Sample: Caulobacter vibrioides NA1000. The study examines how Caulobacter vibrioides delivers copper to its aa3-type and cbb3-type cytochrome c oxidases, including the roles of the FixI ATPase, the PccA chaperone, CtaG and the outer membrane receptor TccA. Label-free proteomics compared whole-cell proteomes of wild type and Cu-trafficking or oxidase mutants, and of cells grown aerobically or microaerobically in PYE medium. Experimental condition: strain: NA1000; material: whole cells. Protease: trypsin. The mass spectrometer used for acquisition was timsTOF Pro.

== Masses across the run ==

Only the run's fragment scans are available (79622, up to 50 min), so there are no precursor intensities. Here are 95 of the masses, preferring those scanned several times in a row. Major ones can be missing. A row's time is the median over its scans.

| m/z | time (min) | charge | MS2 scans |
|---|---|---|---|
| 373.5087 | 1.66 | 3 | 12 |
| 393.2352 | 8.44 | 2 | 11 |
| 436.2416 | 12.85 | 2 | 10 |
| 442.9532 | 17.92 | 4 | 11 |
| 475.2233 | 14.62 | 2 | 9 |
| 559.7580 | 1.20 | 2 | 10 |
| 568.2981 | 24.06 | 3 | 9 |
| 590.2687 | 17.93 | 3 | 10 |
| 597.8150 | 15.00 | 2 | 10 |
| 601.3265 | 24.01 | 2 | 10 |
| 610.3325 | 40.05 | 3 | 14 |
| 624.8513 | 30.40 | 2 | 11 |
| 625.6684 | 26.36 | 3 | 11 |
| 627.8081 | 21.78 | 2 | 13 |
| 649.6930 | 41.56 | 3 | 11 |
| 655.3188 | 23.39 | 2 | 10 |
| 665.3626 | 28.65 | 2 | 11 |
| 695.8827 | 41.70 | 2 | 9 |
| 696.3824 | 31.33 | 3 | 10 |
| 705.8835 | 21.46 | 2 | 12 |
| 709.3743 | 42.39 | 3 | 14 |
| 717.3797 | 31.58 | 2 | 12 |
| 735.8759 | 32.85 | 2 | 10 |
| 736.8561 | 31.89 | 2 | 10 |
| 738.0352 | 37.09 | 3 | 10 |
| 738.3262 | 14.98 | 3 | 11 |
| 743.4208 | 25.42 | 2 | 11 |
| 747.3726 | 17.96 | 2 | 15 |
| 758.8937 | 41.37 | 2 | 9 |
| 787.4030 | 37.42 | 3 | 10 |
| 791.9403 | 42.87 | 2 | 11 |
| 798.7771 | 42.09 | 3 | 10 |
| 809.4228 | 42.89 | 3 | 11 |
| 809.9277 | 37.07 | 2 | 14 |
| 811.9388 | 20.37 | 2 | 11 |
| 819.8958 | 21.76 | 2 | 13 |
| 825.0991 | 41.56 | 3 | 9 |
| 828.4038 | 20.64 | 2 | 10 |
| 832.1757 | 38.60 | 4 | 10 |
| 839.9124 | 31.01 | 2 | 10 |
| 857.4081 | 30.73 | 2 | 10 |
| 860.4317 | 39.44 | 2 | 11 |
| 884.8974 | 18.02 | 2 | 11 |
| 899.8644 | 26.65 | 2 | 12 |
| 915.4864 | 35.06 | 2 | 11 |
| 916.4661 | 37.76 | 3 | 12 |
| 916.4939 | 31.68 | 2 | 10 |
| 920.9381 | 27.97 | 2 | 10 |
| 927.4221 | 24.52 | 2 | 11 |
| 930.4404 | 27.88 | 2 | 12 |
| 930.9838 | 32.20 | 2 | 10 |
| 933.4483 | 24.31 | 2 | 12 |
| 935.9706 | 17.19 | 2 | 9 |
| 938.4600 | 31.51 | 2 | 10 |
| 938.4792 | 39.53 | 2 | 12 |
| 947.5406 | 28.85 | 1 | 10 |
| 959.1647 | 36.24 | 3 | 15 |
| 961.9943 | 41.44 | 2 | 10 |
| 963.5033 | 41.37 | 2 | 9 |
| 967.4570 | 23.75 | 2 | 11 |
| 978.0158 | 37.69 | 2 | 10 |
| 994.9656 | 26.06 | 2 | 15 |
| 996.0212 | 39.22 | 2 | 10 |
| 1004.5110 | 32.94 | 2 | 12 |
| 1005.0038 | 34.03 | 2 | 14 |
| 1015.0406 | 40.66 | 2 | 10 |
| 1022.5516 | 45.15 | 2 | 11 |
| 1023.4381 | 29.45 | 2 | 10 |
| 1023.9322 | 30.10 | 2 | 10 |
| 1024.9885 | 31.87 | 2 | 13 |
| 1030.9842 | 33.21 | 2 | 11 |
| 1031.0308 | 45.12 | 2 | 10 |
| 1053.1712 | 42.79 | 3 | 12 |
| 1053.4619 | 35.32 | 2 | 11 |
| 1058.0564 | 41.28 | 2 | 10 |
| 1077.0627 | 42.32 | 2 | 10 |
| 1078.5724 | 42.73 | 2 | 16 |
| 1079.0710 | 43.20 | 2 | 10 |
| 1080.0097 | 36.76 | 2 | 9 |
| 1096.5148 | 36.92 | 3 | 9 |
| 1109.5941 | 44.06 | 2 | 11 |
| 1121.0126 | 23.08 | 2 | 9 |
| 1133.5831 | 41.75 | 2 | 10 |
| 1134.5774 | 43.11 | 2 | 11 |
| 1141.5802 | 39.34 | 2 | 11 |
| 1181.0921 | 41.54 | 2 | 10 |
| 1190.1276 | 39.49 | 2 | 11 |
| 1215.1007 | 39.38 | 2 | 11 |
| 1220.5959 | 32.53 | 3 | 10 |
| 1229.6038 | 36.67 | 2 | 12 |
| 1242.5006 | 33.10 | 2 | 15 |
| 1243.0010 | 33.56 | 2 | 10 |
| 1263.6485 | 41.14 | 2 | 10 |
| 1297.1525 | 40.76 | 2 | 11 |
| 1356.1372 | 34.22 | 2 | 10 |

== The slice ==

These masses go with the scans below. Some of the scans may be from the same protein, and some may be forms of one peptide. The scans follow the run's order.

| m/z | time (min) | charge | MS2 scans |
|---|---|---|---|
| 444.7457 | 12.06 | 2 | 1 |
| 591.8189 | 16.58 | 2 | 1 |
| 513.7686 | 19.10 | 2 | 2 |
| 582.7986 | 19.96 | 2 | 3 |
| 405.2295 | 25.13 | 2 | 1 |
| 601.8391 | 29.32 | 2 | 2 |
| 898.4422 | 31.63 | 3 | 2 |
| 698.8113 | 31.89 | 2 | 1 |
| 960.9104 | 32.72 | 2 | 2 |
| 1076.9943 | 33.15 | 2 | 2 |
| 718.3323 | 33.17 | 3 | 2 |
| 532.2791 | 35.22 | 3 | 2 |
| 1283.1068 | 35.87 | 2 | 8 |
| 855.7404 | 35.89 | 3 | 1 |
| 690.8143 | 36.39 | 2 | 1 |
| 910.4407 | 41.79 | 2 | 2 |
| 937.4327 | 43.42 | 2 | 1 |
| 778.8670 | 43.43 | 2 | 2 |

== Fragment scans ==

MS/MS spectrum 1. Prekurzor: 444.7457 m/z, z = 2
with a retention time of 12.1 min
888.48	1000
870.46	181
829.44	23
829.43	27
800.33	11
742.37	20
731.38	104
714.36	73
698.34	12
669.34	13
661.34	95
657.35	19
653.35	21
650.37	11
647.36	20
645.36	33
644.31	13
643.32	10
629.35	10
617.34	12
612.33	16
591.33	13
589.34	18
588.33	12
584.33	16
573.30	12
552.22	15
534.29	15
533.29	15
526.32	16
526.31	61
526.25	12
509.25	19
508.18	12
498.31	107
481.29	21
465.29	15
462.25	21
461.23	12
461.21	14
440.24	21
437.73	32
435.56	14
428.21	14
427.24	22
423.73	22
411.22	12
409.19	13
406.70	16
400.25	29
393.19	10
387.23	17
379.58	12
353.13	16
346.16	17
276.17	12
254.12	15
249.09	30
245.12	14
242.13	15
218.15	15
Candidates, best first: {"RAQAVMGR": 0.90}
Peak labels: y4 at 462.25; y5 at 533.29; y6 at 661.34; b4 at 427.24; b5 at 526.31; b6 at 657.35; b7 at 714.36; y3-NH3 at 346.16; y6-NH3 at 644.31; a5 at 498.31; a6 at 629.35; prec at 888.48

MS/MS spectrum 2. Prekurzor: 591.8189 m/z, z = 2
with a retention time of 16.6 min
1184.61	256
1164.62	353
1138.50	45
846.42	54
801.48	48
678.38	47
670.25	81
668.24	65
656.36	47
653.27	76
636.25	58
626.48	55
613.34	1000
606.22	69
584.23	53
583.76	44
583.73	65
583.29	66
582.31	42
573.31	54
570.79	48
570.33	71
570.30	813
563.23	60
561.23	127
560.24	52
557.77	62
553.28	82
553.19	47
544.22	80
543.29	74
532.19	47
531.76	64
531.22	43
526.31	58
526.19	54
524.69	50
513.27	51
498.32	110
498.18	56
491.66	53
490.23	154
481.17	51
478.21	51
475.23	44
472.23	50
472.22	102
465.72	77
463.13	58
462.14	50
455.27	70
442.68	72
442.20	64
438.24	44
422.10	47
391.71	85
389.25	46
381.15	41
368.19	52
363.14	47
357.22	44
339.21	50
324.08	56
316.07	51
Candidates, best first: {"RNIADPNQVR": 0.60}
Peak labels: y5 at 613.34; b4 at 455.27; b5 at 570.30; b4-NH3 at 438.24; b5-NH3 at 553.28

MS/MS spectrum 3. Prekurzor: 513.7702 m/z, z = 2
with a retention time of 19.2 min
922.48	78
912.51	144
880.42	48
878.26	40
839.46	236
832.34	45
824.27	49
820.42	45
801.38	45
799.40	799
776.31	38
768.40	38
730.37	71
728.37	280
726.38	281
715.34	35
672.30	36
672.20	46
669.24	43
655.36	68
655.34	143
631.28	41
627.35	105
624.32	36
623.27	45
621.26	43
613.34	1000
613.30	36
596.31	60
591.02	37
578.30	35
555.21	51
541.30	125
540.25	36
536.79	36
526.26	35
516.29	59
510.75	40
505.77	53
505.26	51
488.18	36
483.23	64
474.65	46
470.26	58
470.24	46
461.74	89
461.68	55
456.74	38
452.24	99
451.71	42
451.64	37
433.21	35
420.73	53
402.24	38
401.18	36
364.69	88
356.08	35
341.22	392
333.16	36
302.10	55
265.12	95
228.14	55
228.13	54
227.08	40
Candidates, best first: {"NIADPNQVR": 0.99}
Peak labels: y3 at 402.24; y4 at 516.29; y5 at 613.34; y6 at 728.37; y6 2+ at 364.69; y7 at 799.40; y8 at 912.51; y8 2+ at 456.74; b2 at 228.14; y5-NH3 at 596.31; prec-NH3 2+ at 505.26; prec-NH3 2+ isotope at 505.77
Likely interfering peptide: GELANAEPPK, charge 2, m/z 513.27; its peaks: y3 at 341.22; y4 at 470.26; y5 at 541.30; y6 at 655.34; y7 at 726.38; y8 at 839.46

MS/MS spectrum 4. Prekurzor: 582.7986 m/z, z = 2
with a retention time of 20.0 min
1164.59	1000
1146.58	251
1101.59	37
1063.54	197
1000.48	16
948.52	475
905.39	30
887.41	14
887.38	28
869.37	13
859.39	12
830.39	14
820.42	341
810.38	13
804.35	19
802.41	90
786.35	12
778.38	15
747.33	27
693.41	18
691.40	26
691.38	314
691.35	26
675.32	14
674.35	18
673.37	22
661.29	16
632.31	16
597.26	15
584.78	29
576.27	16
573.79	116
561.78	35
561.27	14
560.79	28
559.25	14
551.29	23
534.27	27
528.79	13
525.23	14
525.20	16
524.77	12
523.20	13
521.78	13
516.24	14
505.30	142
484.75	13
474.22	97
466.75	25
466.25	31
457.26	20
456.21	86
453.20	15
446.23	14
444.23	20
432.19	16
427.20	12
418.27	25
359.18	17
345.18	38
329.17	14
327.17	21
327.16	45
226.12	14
Candidates, best first: {"TDKEWSGTIK": 0.99}
Peak labels: y4 at 418.27; y5 at 505.30; y6 at 691.38; y7 at 820.42; y8 at 948.52; y9 at 1063.54; b3 at 345.18; b4 at 474.22; b6 at 747.33; b7 at 804.35; b8 at 905.39; b8 2+ at 453.20; y6-H2O at 673.37; y6-NH3 at 674.35; y7-H2O at 802.41; y8-NH3 2+ at 466.25; b3-H2O at 327.16; b4-H2O at 456.21; b7-H2O at 786.35; b8-H2O at 887.38; b9-H2O at 1000.48; prec-H2O 2+ at 573.79; prec at 1164.59; int. KEW at 444.23; int. DKEW at 559.25

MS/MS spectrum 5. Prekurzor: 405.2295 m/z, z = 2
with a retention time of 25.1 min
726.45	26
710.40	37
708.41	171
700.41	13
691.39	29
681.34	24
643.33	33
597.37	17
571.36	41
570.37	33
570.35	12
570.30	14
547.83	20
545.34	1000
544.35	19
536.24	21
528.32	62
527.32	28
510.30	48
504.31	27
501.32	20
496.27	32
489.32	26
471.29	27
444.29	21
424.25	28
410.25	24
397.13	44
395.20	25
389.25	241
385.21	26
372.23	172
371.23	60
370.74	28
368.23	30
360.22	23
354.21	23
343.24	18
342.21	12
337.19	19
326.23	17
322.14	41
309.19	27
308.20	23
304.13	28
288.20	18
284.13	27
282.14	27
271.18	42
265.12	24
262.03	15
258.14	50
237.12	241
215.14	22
Candidates, best first: {"TYGVTLR": 0.99}
Peak labels: y2 at 288.20; y3 at 389.25; y5 at 545.34; y6 at 708.41; b2 at 265.12; b3 at 322.14; y2-NH3 at 271.18; y3-NH3 at 372.23; y4-NH3 at 471.29; y5-H2O at 527.32; y5-NH3 at 528.32; y6-NH3 at 691.39; b3-H2O at 304.13; a2 at 237.12; int. GVTL at 371.23

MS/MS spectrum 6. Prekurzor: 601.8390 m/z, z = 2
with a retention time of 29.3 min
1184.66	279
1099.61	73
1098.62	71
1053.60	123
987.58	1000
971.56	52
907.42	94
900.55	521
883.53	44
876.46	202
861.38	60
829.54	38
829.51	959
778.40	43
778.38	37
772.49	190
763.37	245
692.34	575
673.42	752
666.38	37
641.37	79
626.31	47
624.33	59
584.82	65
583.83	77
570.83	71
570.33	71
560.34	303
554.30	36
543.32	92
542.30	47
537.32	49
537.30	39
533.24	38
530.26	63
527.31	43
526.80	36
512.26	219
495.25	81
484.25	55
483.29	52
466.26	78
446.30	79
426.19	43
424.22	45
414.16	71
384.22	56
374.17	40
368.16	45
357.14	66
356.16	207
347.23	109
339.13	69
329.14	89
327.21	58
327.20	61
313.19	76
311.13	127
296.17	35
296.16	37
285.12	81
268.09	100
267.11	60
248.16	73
Candidates, best first: {"NTSAGVINVVTK": 0.99}
Peak labels: y2 at 248.16; y3 at 347.23; y4 at 446.30; y5 at 560.34; y6 at 673.42; y7 at 772.49; y8 at 829.51; y9 at 900.55; y10 at 987.58; b4 at 374.17; b6 at 530.26; y5-NH3 at 543.32; y9-NH3 at 883.53; b3-H2O at 285.12; b4-H2O at 356.16; b4-NH3 at 357.14; b5-NH3 at 414.16; b7-NH3 at 626.31; int. NVV at 313.19; int. VIN at 327.21; int. GVIN at 384.22

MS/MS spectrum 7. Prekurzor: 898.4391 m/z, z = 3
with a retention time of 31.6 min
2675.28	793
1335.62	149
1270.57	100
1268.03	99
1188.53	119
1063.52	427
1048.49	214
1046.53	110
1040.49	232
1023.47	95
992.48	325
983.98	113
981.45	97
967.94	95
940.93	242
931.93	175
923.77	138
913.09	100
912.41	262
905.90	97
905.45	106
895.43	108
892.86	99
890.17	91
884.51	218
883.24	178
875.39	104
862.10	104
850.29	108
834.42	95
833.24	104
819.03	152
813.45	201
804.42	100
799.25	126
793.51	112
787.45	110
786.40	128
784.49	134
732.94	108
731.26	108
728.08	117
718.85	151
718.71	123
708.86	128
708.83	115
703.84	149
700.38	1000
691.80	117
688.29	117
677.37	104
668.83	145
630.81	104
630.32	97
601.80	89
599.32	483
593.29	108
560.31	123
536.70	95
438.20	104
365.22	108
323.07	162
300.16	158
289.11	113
Candidates, best first: {"KDLATFQTNSDGGVGC[Carbamidomethyl]GTALTPAGQAR": 0.90}
Peak labels: y6 at 599.32; y6 2+ at 300.16; y7 at 700.38; y8 at 813.45; y9 at 884.51; y12 2+ at 601.80; y13 2+ at 630.32; b7 at 804.42; b13 at 1335.62; b19 2+ at 940.93; y12-NH3 2+ at 593.29; b7-H2O at 786.40; b14-H2O 2+ at 708.83; b19-H2O 2+ at 931.93; y13 2+ isotope at 630.81

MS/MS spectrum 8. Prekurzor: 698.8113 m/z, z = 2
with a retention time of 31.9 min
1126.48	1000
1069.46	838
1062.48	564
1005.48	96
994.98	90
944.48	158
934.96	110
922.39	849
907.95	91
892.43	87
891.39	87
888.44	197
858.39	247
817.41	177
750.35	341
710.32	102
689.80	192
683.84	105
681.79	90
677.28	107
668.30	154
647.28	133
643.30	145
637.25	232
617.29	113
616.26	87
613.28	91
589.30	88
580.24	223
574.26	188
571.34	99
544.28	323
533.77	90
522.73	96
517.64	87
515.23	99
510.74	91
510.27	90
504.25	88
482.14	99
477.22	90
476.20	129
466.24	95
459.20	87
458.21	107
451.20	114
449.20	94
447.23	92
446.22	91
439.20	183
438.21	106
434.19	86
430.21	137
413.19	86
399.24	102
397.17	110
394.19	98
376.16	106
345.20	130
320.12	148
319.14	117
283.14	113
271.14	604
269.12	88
Candidates, best first: {"NGVGFGDLGEM[Oxidation]ER": 0.99}
Peak labels: y3 at 451.20; y4 at 580.24; y5 at 637.25; y6 at 750.35; y8 at 922.39; y9 at 1069.46; y10 at 1126.48; y11 2+ at 613.28; b3 at 271.14; b7 at 647.28; y8-CH4SO at 858.39; y10-CH4SO at 1062.48; b5-NH3 at 458.21; b6-NH3 at 515.23; prec-H2O 2+ at 689.80; int. FGD at 320.12

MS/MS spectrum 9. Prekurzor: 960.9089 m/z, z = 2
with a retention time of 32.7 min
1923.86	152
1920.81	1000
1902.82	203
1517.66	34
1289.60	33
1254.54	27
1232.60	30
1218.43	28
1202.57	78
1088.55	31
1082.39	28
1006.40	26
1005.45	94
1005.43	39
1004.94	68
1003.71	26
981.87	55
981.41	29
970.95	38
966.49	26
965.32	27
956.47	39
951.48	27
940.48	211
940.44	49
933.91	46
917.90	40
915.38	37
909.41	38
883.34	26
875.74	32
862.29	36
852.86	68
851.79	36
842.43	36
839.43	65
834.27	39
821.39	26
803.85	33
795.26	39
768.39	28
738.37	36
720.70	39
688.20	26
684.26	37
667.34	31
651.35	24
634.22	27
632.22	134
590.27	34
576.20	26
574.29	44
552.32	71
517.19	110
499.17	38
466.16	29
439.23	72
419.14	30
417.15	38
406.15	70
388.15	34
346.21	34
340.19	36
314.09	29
Candidates, best first: {"TDNGQ[Deamidated]DSDFTTADITYR": 0.50, "TDN[Deamidated]GQDSDFTTADITYR": 0.45}
Peak labels (first sequence): y3 at 439.23; y4 at 552.32; y5 at 667.34; y6 at 738.37; y7 at 839.43; y8 at 940.48; y10 at 1202.57; y11 at 1289.60; y15 2+ at 852.86; b4 at 388.15; b5 at 517.19; b6 at 632.22; b8 at 834.27; b10 at 1082.39; b3-NH3 at 314.09; b5-H2O at 499.17; prec at 1920.81

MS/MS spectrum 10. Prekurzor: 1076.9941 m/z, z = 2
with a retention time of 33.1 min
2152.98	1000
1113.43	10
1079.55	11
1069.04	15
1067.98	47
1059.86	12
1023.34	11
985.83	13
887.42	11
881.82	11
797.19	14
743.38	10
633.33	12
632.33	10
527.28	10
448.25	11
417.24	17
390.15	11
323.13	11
Candidates, best first: {"NKDGTNYSEFTTYSQELR": 0.60}
Peak labels: y3 at 417.24; y5 at 632.33; y4-H2O at 527.28; prec-H2O 2+ at 1067.98; prec at 2152.98

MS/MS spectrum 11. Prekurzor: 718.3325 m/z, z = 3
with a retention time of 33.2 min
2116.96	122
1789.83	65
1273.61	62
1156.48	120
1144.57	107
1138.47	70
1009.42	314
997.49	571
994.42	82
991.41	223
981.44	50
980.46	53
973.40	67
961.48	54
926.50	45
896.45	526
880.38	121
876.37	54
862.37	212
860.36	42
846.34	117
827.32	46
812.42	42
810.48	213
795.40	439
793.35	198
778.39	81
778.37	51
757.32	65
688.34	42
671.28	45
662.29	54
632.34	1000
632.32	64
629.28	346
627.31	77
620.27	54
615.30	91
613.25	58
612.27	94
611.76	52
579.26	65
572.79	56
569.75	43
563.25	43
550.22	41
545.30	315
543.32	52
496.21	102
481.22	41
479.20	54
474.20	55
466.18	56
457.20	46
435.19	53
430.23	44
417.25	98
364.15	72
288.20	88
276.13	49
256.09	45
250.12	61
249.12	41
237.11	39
Candidates, best first: {"NKDGTNYSEFTTYSQELR": 0.99}
Peak labels: y2 at 288.20; y3 at 417.25; y4 at 545.30; y5 at 632.34; y6 at 795.40; y7 at 896.45; y8 at 997.49; y9 at 1144.57; y9 2+ at 572.79; y10 at 1273.61; b7 at 793.35; b8 at 880.38; b9 at 1009.42; b10 at 1156.48; b11 2+ at 629.28; y6-NH3 at 778.37; y8-NH3 at 980.46; b6-H2O at 612.27; b6-NH3 at 613.25; b8-H2O at 862.37; b9-H2O at 991.41; b9-H2O 2+ at 496.21; b10-H2O 2+ at 569.75; b11-H2O 2+ at 620.27; b12-NH3 2+ at 671.28; b15-NH3 2+ at 860.36; int. FT at 249.12; int. SEF at 364.15
Likely interfering peptide: LGGDQGVPAVIGEPK, charge 2, m/z 718.89; its peaks: y4 at 430.23; y5 at 543.32; b7 at 627.31; y8 at 810.48

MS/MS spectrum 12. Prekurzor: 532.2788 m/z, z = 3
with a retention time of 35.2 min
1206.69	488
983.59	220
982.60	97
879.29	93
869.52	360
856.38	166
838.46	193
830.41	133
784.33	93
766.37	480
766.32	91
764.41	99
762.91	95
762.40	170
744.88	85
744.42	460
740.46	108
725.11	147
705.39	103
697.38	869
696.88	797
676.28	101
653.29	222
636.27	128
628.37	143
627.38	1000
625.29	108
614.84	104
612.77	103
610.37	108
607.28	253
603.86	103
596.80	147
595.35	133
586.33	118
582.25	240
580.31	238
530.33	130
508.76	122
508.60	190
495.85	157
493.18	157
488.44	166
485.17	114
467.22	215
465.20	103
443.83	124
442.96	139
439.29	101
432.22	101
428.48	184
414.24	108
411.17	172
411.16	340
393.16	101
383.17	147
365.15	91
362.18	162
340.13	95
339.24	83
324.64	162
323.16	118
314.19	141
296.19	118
Candidates, best first: {"AMADSHLELPVVNAK": 0.99}
Peak labels: y5 at 530.33; y6 at 627.38; y8 at 869.52; y9 at 982.60; y11 at 1206.69; y13 2+ at 696.88; y14 2+ at 762.40; y14 3+ at 508.60; y4-NH3 at 414.24; int. DSH at 340.13; int. ADSH at 411.16; int. SHLE at 467.22; y13 2+ isotope at 697.38

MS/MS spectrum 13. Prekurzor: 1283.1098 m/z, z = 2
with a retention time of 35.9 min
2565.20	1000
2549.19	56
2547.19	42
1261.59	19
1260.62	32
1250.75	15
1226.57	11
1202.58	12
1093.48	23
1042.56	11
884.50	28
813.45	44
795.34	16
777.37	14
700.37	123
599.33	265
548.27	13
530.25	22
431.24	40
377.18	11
Against scan 7, the neutral mass is about 128.09 Da lighter. Shared peaks include scan 7's y6, y7, y8 and y9.
Candidates, best first: {"DLATFQTNSDGGVGC[Carbamidomethyl]GTALTPAGQAR": 0.90}
Peak labels: y4 at 431.24; y6 at 599.33; y7 at 700.37; y8 at 813.45; y9 at 884.50; y11 at 1042.56; y12 at 1202.58; b5 at 548.27; b7 at 777.37; b10 at 1093.48; b5-H2O at 530.25; prec at 2565.20; int. TFQ at 377.18

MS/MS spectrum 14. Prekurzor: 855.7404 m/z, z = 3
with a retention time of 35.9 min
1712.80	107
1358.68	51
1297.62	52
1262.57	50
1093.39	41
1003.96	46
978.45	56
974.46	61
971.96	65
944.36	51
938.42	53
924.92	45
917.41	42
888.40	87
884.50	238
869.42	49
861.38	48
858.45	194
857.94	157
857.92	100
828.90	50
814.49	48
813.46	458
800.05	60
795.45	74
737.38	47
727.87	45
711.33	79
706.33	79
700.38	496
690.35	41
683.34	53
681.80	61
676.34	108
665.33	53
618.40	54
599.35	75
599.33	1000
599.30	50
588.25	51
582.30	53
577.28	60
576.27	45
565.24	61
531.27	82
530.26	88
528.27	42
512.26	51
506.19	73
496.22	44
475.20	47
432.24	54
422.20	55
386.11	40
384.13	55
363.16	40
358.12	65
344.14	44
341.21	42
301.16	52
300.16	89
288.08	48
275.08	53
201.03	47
Same neutral mass as scan 13, in a different charge state and at about the same time. Shared peaks include scan 13's y6, y7, y8 and y9.
Candidates, best first: {"DLATFQTNSDGGVGC[Carbamidomethyl]GTALTPAGQAR": 0.90}
Peak labels: y6 at 599.33; y6 2+ at 300.16; y7 at 700.38; y8 at 813.46; y9 at 884.50; y14 at 1358.68; b6 at 676.34; b9 at 978.45; y6-NH3 at 582.30; y7-NH3 at 683.34; y8-H2O at 795.45; y16-H2O 2+ at 727.87; y18-H2O 2+ at 828.90; b5-H2O at 530.26; int. GC[Carbamidomethyl]G at 275.08

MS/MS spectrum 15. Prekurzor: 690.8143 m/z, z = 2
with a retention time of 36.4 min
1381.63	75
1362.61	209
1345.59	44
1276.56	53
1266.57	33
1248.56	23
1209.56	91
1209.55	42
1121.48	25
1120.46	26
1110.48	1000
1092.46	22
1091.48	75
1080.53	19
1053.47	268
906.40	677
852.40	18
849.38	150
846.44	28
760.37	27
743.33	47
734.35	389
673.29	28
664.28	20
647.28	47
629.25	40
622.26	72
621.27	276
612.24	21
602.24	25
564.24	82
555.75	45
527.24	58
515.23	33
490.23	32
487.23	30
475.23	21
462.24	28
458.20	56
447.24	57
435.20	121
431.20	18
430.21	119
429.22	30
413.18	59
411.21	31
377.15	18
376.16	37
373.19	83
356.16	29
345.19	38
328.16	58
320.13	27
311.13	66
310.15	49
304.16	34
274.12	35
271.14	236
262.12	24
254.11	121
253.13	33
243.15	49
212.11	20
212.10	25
Relative to scan 8, the neutral mass is about 15.99 Da lighter. The peaks in common include scan 8's b3 and b7. Moved by the same mass: scan 8's y3 to 435.20, y4 to 564.24, y5 to 621.27, y6 to 734.35, y8 to 906.40.
Candidates, best first: {"NGVGFGDLGEMER": 0.99}
Peak labels: y2 at 304.16; y3 at 435.20; y4 at 564.24; y5 at 621.27; y6 at 734.35; y7 at 849.38; y8 at 906.40; y9 at 1053.47; y9 2+ at 527.24; y10 at 1110.48; y10 2+ at 555.75; y11 at 1209.56; y12 at 1266.57; b3 at 271.14; b4 at 328.16; b5 at 475.23; b7 at 647.28; b8 at 760.37; y12-H2O at 1248.56; b3-H2O at 253.13; b3-NH3 at 254.11; b4-H2O at 310.15; b4-NH3 at 311.13; b5-NH3 at 458.20; b6-NH3 at 515.23; b8-NH3 at 743.33; a3 at 243.15; a5 at 447.24; int. GFG at 262.12; int. FGD at 320.13; int. GFGD at 377.15; int. LGEM at 431.20

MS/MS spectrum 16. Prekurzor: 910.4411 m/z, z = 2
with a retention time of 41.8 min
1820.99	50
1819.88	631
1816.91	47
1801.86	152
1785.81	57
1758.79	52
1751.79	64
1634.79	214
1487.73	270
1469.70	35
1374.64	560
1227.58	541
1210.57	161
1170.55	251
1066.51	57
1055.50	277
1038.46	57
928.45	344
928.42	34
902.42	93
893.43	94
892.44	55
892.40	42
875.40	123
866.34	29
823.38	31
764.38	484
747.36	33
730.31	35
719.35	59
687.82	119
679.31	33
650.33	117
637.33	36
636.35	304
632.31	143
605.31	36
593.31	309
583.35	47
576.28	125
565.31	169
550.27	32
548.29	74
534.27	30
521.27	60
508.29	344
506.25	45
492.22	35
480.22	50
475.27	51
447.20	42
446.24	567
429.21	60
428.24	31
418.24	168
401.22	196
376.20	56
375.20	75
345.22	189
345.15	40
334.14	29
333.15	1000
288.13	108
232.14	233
Candidates, best first: {"ANFLFGNQYEQYLGR": 0.99}
Peak labels: y2 at 232.14; y3 at 345.22; y4 at 508.29; y5 at 636.35; y7 at 928.45; y9 at 1170.55; y10 at 1227.58; y11 at 1374.64; y11 2+ at 687.82; y12 at 1487.73; y13 at 1634.79; b3 at 333.15; b4 at 446.24; b5 at 593.31; b6 at 650.33; b8 at 892.44; b9 at 1055.50; y11-NH3 2+ at 679.31; y12-H2O at 1469.70; b4-NH3 at 429.21; b5-NH3 at 576.28; b8-NH3 at 875.40; b9-NH3 at 1038.46; a4 at 418.24; a5 at 565.31; prec at 1819.88; int. NFL at 375.20

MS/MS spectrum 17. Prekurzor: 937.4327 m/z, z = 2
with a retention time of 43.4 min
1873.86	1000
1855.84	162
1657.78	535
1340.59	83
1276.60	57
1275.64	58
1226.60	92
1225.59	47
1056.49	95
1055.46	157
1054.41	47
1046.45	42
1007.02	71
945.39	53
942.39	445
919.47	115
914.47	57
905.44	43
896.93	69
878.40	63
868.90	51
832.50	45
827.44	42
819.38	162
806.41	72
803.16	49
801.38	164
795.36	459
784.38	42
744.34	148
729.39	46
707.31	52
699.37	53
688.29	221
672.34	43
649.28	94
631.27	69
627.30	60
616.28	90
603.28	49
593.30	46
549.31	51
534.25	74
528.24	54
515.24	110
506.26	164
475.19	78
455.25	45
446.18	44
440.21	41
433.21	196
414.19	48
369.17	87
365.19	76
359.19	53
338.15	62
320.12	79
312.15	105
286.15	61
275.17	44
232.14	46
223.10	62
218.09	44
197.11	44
Candidates, best first: {"ESIGFDGLLM[Oxidation]SDDLSMK": 0.99}
Peak labels: y3 at 365.19; y5 at 593.30; y7 at 795.36; y8 at 942.39; y9 at 1055.46; y9 2+ at 528.24; y11 at 1225.59; y12 at 1340.59; y13 2+ at 744.34; y15 at 1657.78; b5 at 534.25; b6 at 649.28; b8 at 819.38; y12-CH4SO at 1276.60; b3-H2O at 312.15; b4-H2O at 369.17; b6-H2O at 631.27; b7-H2O at 688.29; b8-H2O at 801.38; b9-H2O at 914.47; a5 at 506.26; prec-CH4SO 2+ at 905.44; prec at 1873.86; int. GFD at 320.12; int. IGFD at 433.21

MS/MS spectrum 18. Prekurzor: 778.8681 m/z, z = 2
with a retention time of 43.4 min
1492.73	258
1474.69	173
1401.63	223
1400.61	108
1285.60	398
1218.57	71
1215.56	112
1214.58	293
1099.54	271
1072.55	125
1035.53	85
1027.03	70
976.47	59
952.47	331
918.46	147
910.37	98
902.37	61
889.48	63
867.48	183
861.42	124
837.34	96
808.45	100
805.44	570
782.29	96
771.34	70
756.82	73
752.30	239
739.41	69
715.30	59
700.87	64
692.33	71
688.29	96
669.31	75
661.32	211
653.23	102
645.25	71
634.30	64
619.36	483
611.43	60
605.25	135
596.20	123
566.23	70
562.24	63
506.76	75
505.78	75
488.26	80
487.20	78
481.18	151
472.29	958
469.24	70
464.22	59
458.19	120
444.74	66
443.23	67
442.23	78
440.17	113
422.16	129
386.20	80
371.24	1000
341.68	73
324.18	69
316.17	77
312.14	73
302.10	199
Candidates, best first: {"GVDADFM[Oxidation]WFTPVR": 0.99}
Peak labels: y3 at 371.24; y4 at 472.29; y5 at 619.36; y6 at 805.44; y7 at 952.47; y8 at 1099.54; y9 at 1214.58; y10 at 1285.60; y11 at 1400.61; b5 at 458.19; b6 at 605.25; b7 at 752.30; y10-H2O 2+ at 634.30; b5-H2O at 440.17; b7-CH4SO at 688.29; int. DAD at 302.10

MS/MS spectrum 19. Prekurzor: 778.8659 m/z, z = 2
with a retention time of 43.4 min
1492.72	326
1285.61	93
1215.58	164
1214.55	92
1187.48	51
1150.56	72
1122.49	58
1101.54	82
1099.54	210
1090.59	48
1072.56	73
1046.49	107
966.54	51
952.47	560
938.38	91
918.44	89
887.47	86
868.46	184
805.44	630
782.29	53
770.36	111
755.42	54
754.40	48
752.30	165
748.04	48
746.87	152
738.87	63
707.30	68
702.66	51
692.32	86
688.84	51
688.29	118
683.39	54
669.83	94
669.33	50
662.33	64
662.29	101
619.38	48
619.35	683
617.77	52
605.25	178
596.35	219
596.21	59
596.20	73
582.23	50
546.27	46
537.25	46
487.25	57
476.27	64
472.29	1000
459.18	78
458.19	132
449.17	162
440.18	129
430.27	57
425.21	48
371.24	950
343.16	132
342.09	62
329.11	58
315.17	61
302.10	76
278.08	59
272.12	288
The same precursor as scan 18 and at about the same time. Recurring here: scan 18's y3, y4, y5, y6, y7, y8, y9 and y10.
Candidates, best first: {"GVDADFM[Oxidation]WFTPVR": 0.99}
Peak labels: y3 at 371.24; y4 at 472.29; y5 at 619.35; y6 at 805.44; y7 at 952.47; y8 at 1099.54; y9 at 1214.55; y10 at 1285.61; b3 at 272.12; b4 at 343.16; b5 at 458.19; b6 at 605.25; b7 at 752.30; b8 at 938.38; y9-CH4SO at 1150.56; b5-H2O at 440.18; b7-CH4SO at 688.29; b10-CH4SO at 1122.49; prec-CH4SO 2+ at 746.87; prec-NH3 2+ at 770.36; int. DAD at 302.10; int. DADF at 449.17

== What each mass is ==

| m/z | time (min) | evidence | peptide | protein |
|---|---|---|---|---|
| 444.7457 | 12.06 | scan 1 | RAQAVMGR | beta-N-acetylhexosaminidase (A0A0H3C9G9) |
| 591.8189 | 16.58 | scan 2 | RNIADPNQVR (uncertain) | beta-N-acetylhexosaminidase (A0A0H3C9G9), if the peptide is right |
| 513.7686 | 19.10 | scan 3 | NIADPNQVR | beta-N-acetylhexosaminidase (A0A0H3C9G9) |
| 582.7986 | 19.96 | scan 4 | TDKEWSGTIK | TonB-dependent receptor (A0A0H3CDA5) |
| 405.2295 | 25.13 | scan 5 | TYGVTLR | TonB-dependent receptor (A0A0H3CDA5) |
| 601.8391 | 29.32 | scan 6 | NTSAGVINVVTK | TonB-dependent receptor (A0A0H3CDA5) |
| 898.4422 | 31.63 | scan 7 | KDLATFQTNSDGGVGC[Carbamidomethyl]GTALTPAGQAR | TonB-dependent receptor (A0A0H3CDA5) |
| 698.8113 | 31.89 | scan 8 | NGVGFGDLGEM[Oxidation]ER | TonB-dependent receptor (A0A0H3CDA5) |
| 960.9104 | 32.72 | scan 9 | TDNGQ[Deamidated]DSDFTTADITYR (site uncertain) | TonB-dependent receptor (A0A0H3CDA5) |
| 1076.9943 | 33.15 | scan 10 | NKDGTNYSEFTTYSQELR (uncertain) | TonB-dependent receptor (A0A0H3CDA5), if the peptide is right |
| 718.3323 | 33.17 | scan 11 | NKDGTNYSEFTTYSQELR | TonB-dependent receptor (A0A0H3CDA5) |
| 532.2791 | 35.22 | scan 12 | AMADSHLELPVVNAK | beta-N-acetylhexosaminidase (A0A0H3C9G9) |
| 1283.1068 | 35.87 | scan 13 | DLATFQTNSDGGVGC[Carbamidomethyl]GTALTPAGQAR | TonB-dependent receptor (A0A0H3CDA5) |
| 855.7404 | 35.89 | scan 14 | DLATFQTNSDGGVGC[Carbamidomethyl]GTALTPAGQAR | TonB-dependent receptor (A0A0H3CDA5) |
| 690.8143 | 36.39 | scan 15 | NGVGFGDLGEMER | TonB-dependent receptor (A0A0H3CDA5) |
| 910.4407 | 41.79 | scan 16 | ANFLFGNQYEQYLGR | TonB-dependent receptor (A0A0H3CDA5) |
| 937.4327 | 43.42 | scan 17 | ESIGFDGLLM[Oxidation]SDDLSMK | beta-N-acetylhexosaminidase (A0A0H3C9G9) |
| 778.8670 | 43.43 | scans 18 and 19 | GVDADFM[Oxidation]WFTPVR | TonB-dependent receptor (A0A0H3CDA5) |

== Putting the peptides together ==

- Scans 1, 3, 12 and 17: 4 peptides of beta-N-acetylhexosaminidase (CCNA_02085, A0A0H3C9G9). These scans cover residues 42-50, 184-198, 248-264 and 312-319 of its 345 residues. Scan 2 may belong here too.
- Scans 4, 5, 6, 7, 8, 9, 11, 13, 14, 15, 16, 18 and 19: 10 peptides of TonB-dependent receptor (CCNA_03444, A0A0H3CDA5). These scans cover residues 125-137, 152-163, 336-370, 395-409, 481-507, 543-552, 659-671 and 828-834 of its 837 residues. Scan 10 may belong here too.